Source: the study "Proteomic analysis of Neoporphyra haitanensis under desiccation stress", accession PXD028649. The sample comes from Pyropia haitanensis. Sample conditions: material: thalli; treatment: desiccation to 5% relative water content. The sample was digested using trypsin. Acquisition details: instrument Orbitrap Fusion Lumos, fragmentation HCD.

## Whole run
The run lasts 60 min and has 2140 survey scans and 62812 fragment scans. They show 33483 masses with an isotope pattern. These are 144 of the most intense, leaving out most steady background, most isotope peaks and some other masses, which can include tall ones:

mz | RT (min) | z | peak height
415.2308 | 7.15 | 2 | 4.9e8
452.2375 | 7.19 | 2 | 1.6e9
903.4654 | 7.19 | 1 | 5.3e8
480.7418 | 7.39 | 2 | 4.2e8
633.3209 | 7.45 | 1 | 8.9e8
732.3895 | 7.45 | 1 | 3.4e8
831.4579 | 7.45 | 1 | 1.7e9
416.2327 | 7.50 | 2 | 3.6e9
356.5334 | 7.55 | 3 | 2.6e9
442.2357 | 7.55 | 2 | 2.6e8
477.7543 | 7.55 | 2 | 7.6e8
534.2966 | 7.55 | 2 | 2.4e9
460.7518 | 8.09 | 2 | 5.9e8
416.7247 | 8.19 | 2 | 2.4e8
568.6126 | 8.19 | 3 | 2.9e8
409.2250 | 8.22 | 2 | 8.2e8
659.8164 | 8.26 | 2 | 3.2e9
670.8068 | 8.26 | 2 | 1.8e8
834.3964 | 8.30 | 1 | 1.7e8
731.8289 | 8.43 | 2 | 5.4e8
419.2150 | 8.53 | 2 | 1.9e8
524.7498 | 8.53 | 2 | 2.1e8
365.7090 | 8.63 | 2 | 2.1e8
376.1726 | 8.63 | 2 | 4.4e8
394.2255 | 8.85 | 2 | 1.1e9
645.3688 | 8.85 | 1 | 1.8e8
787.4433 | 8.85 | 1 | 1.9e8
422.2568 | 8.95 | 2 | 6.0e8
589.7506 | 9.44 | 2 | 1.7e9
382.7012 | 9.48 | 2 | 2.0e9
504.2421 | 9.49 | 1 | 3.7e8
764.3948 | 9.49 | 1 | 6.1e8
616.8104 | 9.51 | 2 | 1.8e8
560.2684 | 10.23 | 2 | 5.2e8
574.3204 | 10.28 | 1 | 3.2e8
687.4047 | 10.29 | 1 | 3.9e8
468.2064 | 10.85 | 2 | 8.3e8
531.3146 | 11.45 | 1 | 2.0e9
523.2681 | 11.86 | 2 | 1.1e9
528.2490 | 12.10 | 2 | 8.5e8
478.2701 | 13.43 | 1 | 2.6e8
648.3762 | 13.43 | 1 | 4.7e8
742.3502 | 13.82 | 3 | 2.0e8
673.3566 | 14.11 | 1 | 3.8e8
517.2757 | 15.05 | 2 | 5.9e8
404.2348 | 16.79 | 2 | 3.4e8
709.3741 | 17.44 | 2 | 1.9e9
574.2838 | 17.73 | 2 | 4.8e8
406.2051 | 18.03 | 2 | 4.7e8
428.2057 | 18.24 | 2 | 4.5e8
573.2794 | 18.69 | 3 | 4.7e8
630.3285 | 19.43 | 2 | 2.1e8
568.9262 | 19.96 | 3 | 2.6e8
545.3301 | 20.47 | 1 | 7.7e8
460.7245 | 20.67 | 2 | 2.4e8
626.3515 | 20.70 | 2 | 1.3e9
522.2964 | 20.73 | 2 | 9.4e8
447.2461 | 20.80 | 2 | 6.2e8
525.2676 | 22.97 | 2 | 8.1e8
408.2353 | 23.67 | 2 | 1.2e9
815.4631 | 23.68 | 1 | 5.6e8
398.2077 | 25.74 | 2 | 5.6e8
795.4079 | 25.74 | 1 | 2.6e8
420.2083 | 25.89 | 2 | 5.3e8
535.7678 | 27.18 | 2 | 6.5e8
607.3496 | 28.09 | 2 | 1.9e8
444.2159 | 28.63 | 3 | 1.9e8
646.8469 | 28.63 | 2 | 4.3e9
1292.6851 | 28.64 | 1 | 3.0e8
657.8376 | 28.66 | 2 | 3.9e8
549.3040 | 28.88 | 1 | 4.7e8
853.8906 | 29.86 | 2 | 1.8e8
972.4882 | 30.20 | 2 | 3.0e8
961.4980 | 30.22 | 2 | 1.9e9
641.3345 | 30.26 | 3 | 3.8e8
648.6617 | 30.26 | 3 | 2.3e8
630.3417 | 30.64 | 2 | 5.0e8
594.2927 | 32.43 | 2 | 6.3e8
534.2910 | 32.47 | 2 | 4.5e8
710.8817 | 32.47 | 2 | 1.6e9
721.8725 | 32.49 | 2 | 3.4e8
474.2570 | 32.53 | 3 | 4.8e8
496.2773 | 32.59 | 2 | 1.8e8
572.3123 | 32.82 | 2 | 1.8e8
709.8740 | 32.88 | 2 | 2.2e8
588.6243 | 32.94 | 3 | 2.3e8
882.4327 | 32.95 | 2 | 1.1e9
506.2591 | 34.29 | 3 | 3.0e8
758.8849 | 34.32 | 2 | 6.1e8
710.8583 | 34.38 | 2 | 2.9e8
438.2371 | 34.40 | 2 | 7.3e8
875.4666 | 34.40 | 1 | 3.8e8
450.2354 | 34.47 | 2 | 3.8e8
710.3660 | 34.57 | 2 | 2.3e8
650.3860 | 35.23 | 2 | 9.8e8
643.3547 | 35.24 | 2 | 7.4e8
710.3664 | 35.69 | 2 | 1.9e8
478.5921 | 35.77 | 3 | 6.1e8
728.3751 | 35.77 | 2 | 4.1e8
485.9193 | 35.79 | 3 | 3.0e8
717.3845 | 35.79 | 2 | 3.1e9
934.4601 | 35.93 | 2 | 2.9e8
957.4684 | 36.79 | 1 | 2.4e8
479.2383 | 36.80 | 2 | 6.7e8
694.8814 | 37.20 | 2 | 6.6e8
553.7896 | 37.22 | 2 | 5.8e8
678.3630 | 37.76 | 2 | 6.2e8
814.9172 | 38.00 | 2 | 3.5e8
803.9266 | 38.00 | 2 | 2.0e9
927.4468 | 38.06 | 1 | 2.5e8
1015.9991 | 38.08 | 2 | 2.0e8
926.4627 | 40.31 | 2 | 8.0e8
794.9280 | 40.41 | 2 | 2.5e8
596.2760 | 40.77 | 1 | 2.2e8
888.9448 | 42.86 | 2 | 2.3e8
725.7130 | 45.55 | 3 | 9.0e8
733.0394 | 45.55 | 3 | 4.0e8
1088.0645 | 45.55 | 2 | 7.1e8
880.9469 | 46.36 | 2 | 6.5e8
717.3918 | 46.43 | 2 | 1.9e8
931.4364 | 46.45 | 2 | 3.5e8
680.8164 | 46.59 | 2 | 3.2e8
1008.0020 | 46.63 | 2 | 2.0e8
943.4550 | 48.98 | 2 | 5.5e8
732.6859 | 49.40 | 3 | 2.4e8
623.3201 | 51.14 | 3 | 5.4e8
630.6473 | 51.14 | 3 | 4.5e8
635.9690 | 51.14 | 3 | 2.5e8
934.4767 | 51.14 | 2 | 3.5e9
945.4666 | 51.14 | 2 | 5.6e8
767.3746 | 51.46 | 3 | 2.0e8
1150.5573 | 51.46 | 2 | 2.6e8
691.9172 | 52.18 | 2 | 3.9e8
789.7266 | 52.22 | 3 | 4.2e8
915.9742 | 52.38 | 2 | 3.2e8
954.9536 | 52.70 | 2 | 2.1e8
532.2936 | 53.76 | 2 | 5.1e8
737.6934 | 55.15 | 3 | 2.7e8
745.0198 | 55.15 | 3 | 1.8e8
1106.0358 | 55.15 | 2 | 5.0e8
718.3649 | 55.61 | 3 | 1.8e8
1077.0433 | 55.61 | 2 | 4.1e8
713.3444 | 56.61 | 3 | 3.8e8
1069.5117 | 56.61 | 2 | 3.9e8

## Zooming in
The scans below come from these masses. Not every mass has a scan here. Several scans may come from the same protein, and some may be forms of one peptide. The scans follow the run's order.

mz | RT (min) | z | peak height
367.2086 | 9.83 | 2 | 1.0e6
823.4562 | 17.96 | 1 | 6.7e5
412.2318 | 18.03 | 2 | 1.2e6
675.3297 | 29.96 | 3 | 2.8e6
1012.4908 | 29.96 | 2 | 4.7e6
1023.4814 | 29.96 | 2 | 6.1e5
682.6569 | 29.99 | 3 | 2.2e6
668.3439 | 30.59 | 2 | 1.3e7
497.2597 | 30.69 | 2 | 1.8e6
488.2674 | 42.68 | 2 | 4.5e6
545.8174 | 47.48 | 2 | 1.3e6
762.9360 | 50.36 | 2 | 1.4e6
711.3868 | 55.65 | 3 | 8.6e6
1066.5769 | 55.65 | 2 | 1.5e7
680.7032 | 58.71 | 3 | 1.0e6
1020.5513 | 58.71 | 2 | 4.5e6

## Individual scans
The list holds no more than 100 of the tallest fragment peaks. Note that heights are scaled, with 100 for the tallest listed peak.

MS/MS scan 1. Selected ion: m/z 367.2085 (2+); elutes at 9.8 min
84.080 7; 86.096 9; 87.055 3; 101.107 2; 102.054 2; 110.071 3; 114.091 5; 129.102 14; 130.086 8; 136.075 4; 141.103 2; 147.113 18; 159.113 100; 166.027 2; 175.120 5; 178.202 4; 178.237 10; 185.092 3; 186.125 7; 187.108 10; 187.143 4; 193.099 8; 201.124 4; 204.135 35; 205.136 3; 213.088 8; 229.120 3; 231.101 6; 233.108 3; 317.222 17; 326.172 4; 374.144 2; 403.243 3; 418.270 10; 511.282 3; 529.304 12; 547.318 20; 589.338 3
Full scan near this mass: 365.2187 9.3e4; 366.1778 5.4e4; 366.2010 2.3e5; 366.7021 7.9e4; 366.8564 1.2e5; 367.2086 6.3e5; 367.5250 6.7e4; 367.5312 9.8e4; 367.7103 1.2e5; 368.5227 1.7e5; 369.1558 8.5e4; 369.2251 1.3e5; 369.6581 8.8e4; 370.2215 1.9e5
Peak labels:
- y(1), 147.11
- y(2), 204.14
- y(3), 317.22
- y(4), 418.27
- y(5), 547.32
- b(2), 187.11
- y(1)-18, 129.10
- y(1)-17, 130.09
- y(2)-18, 186.13
- y(4)-17^2, 201.12
- y(5)-18, 529.30
- a(2), 159.11
- internal ET-18, 213.09
- internal VE, 229.12
- internal ET, 231.10
- imm(K-17), 84.08
- imm(L/I), 86.10
- imm(K), 101.11
Call: SVETLGK, 90%

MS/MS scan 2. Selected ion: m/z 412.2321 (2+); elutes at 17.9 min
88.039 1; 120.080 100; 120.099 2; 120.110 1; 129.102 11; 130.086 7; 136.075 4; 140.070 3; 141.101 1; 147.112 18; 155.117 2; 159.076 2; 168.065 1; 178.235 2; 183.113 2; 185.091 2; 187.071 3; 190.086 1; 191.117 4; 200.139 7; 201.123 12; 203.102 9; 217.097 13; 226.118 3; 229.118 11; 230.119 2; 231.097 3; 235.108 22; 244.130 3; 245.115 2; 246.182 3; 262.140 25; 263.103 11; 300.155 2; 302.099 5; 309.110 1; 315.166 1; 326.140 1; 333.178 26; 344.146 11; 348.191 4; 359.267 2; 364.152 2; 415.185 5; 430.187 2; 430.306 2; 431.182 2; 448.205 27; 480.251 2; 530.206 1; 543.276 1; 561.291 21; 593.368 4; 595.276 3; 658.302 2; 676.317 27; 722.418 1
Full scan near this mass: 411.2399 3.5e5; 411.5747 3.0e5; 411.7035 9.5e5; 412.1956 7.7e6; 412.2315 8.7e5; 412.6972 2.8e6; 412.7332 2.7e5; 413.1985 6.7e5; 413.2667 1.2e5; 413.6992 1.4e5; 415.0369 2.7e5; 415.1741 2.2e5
Peak labels:
- y(1), 147.11
- y(2), 246.18
- y(3), 359.27
- y(4), 430.31
- y(5), 593.37
- y(6), 722.42
- b(2), 231.10
- y(1)-18, 129.10
- y(1)-17, 130.09
- a(2), 203.10
- imm(Y), 136.08
Call: TEYALVK, 90%

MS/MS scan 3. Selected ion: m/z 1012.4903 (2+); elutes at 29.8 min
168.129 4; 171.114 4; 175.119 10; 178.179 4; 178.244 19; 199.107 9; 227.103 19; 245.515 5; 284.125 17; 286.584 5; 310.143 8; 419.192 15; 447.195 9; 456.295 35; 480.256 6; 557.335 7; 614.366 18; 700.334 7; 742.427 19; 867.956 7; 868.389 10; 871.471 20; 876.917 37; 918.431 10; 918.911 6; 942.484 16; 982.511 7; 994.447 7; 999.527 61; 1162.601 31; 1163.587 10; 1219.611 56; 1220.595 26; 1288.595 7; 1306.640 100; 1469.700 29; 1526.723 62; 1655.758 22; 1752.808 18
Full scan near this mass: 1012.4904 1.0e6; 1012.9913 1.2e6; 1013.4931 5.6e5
Peak labels:
- y(1), 175.12
- y(4), 456.30
- y(5), 557.34
- y(6), 614.37
- y(7), 742.43
- y(8), 871.47
- y(9), 942.48
- y(10), 999.53
- y(11), 1162.60
- y(12), 1219.61
- y(13), 1306.64
- y(14), 1469.70
- y(15), 1526.72
- y(16), 1655.76
- y(17), 1752.81
- y(17)^2, 876.92
- b(2), 171.11
- y(10)-17, 982.51
- y(17)-17^2, 868.39
- y(18)-18^2, 918.43
- y(18)-17^2, 918.91
- b(7)-18, 700.33
- internal TP, 199.11
- internal PE, 227.10
- internal PEG, 284.13
Call: LGTPEGYSGYGAEQGTPALR, 99%

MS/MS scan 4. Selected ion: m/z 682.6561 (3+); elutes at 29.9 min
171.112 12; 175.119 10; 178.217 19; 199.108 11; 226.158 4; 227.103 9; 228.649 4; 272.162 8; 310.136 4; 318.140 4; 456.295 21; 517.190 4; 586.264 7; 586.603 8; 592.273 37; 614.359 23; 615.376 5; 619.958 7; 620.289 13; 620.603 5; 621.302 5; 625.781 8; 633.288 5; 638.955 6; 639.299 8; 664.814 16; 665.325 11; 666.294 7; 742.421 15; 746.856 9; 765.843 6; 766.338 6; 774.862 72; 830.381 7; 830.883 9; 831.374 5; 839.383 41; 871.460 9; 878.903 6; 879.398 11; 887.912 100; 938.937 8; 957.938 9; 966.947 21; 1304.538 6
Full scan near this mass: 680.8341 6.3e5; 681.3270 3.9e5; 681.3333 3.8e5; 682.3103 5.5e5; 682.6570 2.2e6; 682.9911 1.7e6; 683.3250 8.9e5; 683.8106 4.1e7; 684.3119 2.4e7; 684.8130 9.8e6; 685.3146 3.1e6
Relative to scan 3, the neutral mass is about 21.98 Da heavier. The peaks in common include scan 3's b(2), y(1), y(4), y(6) and y(7). Shifted by that mass, divided by the ion's charge: that scan's y(17)^2 to 887.91.
Peak labels:
- y(1), 175.12
- y(4), 456.30
- y(4)^2, 228.65
- y(6), 614.36
- y(7), 742.42
- y(12)^2, 621.30
- y(13)^2, 664.81
- y(15)^2, 774.86
- y(16)^2, 839.38
- y(17)^2, 887.91
- y(17)^3, 592.27
- y(19)^2, 966.95
- b(2), 171.11
- b(3), 272.16
- b(13), 1304.54
- y(15)-18^2, 765.84
- y(15)-17^2, 766.34
- y(16)-18^2, 830.38
- y(17)-18^2, 878.90
- y(17)-17^2, 879.40
- y(19)-18^2, 957.94
- internal TP, 199.11
- internal PE, 227.10
- y(16)-18^2 iso1, 830.88
Call: LGTPEGYSGYGAEQGTPALR with a sodium ion in place of a proton (+21.982 Da); the site is not settled, 90%

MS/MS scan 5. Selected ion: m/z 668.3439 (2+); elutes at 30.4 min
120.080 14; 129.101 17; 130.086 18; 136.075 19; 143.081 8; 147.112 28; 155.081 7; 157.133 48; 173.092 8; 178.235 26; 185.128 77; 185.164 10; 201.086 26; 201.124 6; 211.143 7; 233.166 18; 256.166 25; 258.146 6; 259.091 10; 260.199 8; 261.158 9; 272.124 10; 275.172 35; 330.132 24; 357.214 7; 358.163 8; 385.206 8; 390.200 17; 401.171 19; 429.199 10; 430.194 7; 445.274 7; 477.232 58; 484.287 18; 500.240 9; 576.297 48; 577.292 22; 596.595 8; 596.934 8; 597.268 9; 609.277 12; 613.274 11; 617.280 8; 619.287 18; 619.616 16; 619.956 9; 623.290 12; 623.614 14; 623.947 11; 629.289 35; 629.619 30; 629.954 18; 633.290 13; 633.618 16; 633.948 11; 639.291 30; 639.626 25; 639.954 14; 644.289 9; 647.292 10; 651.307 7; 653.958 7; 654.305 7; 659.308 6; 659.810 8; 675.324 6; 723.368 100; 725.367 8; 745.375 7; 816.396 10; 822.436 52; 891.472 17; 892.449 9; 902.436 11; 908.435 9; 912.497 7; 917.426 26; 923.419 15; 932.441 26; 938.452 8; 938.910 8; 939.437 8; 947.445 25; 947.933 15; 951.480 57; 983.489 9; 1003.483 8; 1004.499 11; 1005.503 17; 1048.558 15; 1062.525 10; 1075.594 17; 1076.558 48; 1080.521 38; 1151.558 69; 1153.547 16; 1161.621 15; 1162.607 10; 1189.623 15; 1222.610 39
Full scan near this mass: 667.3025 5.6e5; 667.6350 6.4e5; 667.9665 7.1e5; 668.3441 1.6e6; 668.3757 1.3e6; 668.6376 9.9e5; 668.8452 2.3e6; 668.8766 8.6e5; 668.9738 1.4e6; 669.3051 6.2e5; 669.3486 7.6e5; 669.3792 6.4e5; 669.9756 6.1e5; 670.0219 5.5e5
Peak labels:
- y(1), 147.11
- y(3), 275.17
- y(4), 390.20
- y(5), 477.23
- y(6), 576.30
- y(7), 723.37
- y(8), 822.44
- y(9), 951.48
- y(10), 1080.52
- y(11), 1151.56
- y(12), 1222.61
- b(2), 185.13
- b(3), 256.17
- b(4), 385.21
- y(1)-18, 129.10
- y(1)-17, 130.09
- y(2)-17, 201.12
- y(3)-17, 258.15
- y(10)-18, 1062.53
- a(2), 157.13
- a(4), 357.21
- internal AA, 143.08
- internal AE-28, 173.09
- internal AE, 201.09
- internal EE, 259.09
- internal AAE, 272.12
- internal AEE, 330.13
- internal EEV, 358.16
- internal AEEV, 429.20
- imm(F), 120.08
Call: IAAEEVFVSDGAK, 99%

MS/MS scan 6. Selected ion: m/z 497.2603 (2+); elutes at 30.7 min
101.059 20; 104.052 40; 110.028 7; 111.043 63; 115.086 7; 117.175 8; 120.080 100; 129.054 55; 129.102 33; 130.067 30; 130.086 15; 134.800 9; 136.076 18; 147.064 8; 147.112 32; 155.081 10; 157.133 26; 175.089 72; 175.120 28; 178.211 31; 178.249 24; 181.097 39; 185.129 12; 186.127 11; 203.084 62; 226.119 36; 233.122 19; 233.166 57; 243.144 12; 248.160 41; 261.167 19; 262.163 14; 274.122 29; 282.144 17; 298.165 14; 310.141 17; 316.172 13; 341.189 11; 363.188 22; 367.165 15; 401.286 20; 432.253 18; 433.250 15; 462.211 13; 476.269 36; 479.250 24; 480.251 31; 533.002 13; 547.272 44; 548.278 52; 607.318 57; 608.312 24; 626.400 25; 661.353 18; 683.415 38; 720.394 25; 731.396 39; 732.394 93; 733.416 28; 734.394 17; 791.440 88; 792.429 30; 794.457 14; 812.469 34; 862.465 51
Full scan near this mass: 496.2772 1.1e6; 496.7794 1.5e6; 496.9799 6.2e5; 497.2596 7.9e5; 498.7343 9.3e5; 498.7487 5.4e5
Peak labels:
- y(1), 147.11
- y(2), 248.16
- y(3), 363.19
- y(4), 476.27
- y(5), 607.32
- y(6), 720.39
- y(7), 791.44
- y(8), 862.47
- b(2), 203.08
- b(3), 274.12
- y(1)-18, 129.10
- y(1)-17, 130.09
- a(2), 175.09
- imm(M), 104.05
Call: MAAIMLDTK, 99%

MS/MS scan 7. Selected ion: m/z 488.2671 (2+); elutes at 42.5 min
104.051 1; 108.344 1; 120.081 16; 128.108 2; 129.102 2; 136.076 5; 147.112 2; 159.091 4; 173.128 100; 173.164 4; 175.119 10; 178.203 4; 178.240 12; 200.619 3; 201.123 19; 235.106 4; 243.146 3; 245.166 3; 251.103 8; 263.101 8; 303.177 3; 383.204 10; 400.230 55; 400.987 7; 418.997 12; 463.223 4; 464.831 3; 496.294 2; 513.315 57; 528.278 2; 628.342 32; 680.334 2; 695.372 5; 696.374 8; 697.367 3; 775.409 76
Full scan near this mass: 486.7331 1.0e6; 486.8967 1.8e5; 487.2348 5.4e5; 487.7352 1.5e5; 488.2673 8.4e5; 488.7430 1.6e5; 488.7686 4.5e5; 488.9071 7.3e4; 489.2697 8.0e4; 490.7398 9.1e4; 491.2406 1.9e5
Peak labels:
- y(1), 175.12
- y(3), 303.18
- y(4), 400.23
- y(4)^2, 200.62
- y(5), 513.32
- y(6), 628.34
- y(7), 775.41
- b(2), 201.12
- b(4), 463.22
- y(4)-17, 383.20
- a(2), 173.13
- internal FD-28, 235.11
- internal FD, 263.10
- imm(F), 120.08
Call: SIFDIPGAR, 99%

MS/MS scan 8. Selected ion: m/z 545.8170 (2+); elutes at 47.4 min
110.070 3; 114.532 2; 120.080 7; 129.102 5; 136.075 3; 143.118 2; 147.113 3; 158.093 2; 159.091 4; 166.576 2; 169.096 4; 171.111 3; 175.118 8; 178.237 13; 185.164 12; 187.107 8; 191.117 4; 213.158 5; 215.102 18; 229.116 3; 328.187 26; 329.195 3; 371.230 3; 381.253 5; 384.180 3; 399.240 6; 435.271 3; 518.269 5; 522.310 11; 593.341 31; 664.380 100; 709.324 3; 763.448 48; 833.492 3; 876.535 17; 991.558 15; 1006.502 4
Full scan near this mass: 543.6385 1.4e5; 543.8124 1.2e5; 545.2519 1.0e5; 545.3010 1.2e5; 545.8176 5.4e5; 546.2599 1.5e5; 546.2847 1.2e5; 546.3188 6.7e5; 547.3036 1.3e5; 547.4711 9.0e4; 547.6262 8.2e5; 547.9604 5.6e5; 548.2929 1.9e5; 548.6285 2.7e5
Peak labels:
- y(1), 175.12
- y(3), 435.27
- y(4), 522.31
- y(5), 593.34
- y(6), 664.38
- y(7), 763.45
- y(8), 876.54
- y(9), 991.56
- b(2), 215.10
- b(3), 328.19
- y(1)-17, 158.09
- a(2), 187.11
- internal VA-28, 143.12
- internal VA, 171.11
- imm(F), 120.08
Call: VDLVAASFIR, 99%

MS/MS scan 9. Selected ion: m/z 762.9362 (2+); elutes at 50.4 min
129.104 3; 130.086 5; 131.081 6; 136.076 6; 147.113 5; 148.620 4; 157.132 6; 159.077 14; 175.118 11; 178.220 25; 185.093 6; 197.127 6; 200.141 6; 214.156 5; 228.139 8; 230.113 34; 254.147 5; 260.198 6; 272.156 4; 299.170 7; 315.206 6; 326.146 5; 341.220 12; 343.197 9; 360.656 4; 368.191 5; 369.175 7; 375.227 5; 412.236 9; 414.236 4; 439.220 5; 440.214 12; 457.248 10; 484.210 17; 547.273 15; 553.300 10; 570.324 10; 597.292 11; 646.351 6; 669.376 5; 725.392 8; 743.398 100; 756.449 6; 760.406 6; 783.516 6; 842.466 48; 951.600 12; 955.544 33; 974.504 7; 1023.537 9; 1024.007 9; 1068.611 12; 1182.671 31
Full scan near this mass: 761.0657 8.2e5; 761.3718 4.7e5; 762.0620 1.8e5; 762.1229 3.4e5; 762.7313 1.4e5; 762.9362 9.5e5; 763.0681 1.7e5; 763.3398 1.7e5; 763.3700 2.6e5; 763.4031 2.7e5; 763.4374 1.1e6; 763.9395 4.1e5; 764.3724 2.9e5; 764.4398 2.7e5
Peak labels:
- y(1), 147.11
- y(2), 260.20
- y(3), 375.23
- y(5), 547.27
- y(6), 646.35
- y(7), 743.40
- y(8), 842.47
- y(9), 955.54
- y(10), 1068.61
- y(11), 1182.67
- b(2), 159.08
- b(3), 230.11
- b(4), 343.20
- b(5), 457.25
- b(6), 570.32
- y(1)-18, 129.10
- y(1)-17, 130.09
- y(7)-18, 725.39
- b(5)-17, 440.21
- b(6)-17, 553.30
- a(2), 131.08
- a(4), 315.21
- internal VP, 197.13
- internal AIN, 299.17
- internal INL, 341.22
- internal PVGD, 369.18
- internal PVGDDI, 597.29
Call: SAAINLIVPVGDDIK, 99%

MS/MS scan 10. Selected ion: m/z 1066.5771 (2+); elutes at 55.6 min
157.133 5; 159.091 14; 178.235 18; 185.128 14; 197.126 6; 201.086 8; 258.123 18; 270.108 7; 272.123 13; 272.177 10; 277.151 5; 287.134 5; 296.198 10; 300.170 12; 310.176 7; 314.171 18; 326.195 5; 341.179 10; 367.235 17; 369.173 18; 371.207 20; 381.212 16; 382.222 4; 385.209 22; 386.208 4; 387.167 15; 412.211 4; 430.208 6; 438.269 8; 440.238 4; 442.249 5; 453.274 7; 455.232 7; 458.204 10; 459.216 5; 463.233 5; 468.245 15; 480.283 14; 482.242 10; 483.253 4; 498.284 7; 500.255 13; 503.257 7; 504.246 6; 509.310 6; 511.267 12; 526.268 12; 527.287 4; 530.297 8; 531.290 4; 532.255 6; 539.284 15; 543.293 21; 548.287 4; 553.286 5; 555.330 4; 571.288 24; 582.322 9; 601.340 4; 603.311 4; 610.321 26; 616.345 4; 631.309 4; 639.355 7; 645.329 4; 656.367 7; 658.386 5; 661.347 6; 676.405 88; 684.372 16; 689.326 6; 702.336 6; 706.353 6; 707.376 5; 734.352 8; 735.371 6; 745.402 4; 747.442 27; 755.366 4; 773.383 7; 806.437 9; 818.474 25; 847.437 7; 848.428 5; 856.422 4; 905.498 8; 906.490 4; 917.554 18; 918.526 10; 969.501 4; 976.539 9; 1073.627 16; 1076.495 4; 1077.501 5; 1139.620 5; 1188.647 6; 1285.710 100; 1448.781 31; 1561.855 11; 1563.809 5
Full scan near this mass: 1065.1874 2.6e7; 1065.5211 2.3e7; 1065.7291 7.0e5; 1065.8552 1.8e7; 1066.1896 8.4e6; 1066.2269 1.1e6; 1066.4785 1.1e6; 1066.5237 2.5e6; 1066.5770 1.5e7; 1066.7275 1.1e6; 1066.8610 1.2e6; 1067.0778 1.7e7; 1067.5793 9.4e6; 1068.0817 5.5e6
Peak labels:
- y(2), 310.18
- y(3), 381.21
- y(4), 480.28
- y(6), 676.41
- y(7), 747.44
- y(8), 818.47
- y(9), 917.55
- y(11), 1073.63
- y(12), 1188.65
- y(13), 1285.71
- y(14), 1448.78
- y(15), 1561.86
- b(2), 185.13
- b(3), 314.17
- b(4), 385.21
- b(5), 571.29
- b(6), 684.37
- b(7), 847.44
- b(5)-18, 553.29
- a(2), 157.13
- a(5), 543.29
- internal AE, 201.09
- internal AW, 258.12
- internal PDG, 270.11
- internal AEA, 272.12
- internal WL-28, 272.18
- internal PVV, 296.20
- internal WL, 300.17
- internal APVV, 367.24
- internal AWL, 371.21
- internal EAW, 387.17
- internal AEAW, 458.20
- internal WLY, 463.23
- internal PDGVV, 468.25
- internal PVVAY, 530.30
- internal PDGVVA, 539.28
- imm(W), 159.09
Call: LAEAWLYPDGVVAAPVVAYK, 99%

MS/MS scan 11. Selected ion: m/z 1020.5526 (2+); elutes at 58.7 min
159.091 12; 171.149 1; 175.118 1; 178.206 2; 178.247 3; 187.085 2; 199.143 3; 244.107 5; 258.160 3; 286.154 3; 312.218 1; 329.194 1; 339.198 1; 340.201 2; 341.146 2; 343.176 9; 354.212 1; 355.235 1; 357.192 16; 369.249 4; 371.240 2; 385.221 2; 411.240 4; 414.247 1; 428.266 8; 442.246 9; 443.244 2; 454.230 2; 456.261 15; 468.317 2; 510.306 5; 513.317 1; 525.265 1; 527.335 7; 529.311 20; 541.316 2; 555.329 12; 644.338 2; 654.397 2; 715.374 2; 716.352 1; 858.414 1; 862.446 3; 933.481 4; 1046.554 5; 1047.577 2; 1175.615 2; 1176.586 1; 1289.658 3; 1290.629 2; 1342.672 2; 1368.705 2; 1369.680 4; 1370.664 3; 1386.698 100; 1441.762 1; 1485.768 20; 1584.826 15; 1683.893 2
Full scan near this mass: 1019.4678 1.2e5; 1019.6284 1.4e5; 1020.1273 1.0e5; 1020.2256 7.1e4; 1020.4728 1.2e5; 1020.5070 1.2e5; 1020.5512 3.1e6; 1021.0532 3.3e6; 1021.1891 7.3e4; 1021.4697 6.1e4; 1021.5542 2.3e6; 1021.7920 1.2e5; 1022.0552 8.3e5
Peak labels:
- y(1), 175.12
- y(3), 371.24
- y(5), 529.31
- y(6), 644.34
- y(7), 715.37
- y(8), 862.45
- y(9), 933.48
- y(10), 1046.55
- y(11), 1175.62
- y(12), 1289.66
- y(13), 1386.70
- y(14), 1485.77
- y(15), 1584.83
- y(16), 1683.89
- b(3), 357.19
- b(4), 456.26
- b(5), 555.33
- b(6), 654.40
- y(3)-17, 354.21
- y(13)-18, 1368.71
- y(13)-17, 1369.68
- a(3), 329.19
- a(4), 428.27
- a(5), 527.34
- internal VV-28, 171.15
- internal VV, 199.14
- internal GW, 244.11
- internal WV-28, 258.16
- internal WV, 286.15
- internal PNE, 341.15
- internal GWV, 343.18
- internal WVV, 385.22
- internal GWVV, 442.25
- internal PNEL, 454.23
- internal PNELA, 525.27
- imm(W), 159.09
Call: LGWVVVPNELAFADGTPVR, 99%

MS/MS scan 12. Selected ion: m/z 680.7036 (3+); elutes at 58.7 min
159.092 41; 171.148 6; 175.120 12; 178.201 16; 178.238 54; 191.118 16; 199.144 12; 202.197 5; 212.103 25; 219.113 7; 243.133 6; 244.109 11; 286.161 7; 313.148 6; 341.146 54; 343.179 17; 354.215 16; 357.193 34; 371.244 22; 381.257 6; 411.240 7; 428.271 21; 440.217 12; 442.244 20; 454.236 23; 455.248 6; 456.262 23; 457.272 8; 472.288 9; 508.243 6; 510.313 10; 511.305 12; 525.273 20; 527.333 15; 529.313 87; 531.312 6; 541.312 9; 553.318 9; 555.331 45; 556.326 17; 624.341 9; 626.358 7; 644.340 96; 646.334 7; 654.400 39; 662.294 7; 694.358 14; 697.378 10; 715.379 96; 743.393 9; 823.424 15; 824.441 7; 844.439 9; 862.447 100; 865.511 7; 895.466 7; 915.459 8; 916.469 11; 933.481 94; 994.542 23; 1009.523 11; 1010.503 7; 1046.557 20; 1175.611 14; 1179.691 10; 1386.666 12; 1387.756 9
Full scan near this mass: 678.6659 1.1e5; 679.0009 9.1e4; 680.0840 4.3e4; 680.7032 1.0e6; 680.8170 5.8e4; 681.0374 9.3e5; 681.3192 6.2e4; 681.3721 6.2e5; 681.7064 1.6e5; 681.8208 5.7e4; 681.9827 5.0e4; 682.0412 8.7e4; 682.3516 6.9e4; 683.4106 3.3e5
The same neutral mass as scan 11, at another charge and at about the same time. Recurring here: that scan's y(3), y(5), y(6), y(7), y(8), y(9), y(10) and y(11).
Peak labels:
- y(1), 175.12
- y(3), 371.24
- y(4), 472.29
- y(5), 529.31
- y(6), 644.34
- y(7), 715.38
- y(8), 862.45
- y(9), 933.48
- y(10), 1046.56
- y(11), 1175.61
- y(14)^2, 743.39
- b(3), 357.19
- b(4), 456.26
- b(5), 555.33
- b(6), 654.40
- b(8), 865.51
- b(9), 994.54
- y(3)-17, 354.22
- y(5)-18, 511.31
- y(8)-18, 844.44
- y(9)-17, 916.47
- a(4), 428.27
- a(5), 527.33
- internal VV-28, 171.15
- internal AF-28, 191.12
- internal VV, 199.14
- internal PN, 212.10
- internal AF, 219.11
- internal EL, 243.13
- internal GW, 244.11
- internal PNE, 341.15
- internal GWV, 343.18
- internal VPNE, 440.22
- internal PNELA, 525.27
- imm(W), 159.09
Call: LGWVVVPNELAFADGTPVR, 99%

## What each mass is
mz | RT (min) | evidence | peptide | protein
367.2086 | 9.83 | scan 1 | SVETLGK | Uncharacterized protein (A0ACC3CHH7)
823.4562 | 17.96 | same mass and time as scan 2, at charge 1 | TEYALVK | Uncharacterized protein (A0ACC3C5V8)
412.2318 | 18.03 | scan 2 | TEYALVK | Uncharacterized protein (A0ACC3C5V8)
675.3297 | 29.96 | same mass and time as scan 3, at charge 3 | LGTPEGYSGYGAEQGTPALR | Uncharacterized protein (A0ACC3C2U9)
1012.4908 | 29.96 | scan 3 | LGTPEGYSGYGAEQGTPALR | Uncharacterized protein (A0ACC3C2U9)
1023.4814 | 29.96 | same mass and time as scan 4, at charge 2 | LGTPEGYSGYGAEQGTPALR with a sodium ion in place of a proton (+21.982 Da); the site is not settled | Uncharacterized protein (A0ACC3C2U9)
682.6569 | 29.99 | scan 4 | LGTPEGYSGYGAEQGTPALR and a sodium ion in place of a proton (+21.982 Da), position not fixed by the fragments | Uncharacterized protein (A0ACC3C2U9)
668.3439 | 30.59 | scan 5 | IAAEEVFVSDGAK | Uncharacterized protein (A0ACC3C2U9)
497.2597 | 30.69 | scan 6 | MAAIMLDTK | Uncharacterized protein (A0ACC3CHH7)
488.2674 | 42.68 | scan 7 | SIFDIPGAR | Uncharacterized protein (A0ACC3C2U9)
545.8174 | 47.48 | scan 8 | VDLVAASFIR | Uncharacterized protein (A0ACC3CHH7)
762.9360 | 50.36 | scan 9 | SAAINLIVPVGDDIK | Uncharacterized protein (A0ACC3BXW7)
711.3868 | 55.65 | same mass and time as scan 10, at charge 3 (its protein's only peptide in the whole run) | LAEAWLYPDGVVAAPVVAYK | Uncharacterized protein (A0ACC3BU75) (rests on one peptide)
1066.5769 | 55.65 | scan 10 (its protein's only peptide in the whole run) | LAEAWLYPDGVVAAPVVAYK | Uncharacterized protein (A0ACC3BU75) (rests on one peptide)
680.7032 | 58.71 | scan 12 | LGWVVVPNELAFADGTPVR | Uncharacterized protein (A0ACC3C2U9)
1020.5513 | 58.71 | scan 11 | LGWVVVPNELAFADGTPVR | Uncharacterized protein (A0ACC3C2U9)

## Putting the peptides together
- Scans 1, 6 and 8: 3 peptides of Uncharacterized protein (I4F81_012097, A0ACC3CHH7, Pyropia yezoensis). These scans cover residues 39-45, 83-91 and 209-218 of its 501 residues.
- Scans 3, 4, 5, 7, 11 and 12: 4 peptides of Uncharacterized protein (I4F81_006830, A0ACC3C2U9, Pyropia yezoensis). These scans cover residues 108-127, 139-151, 274-282 and 302-320 of its 454 residues.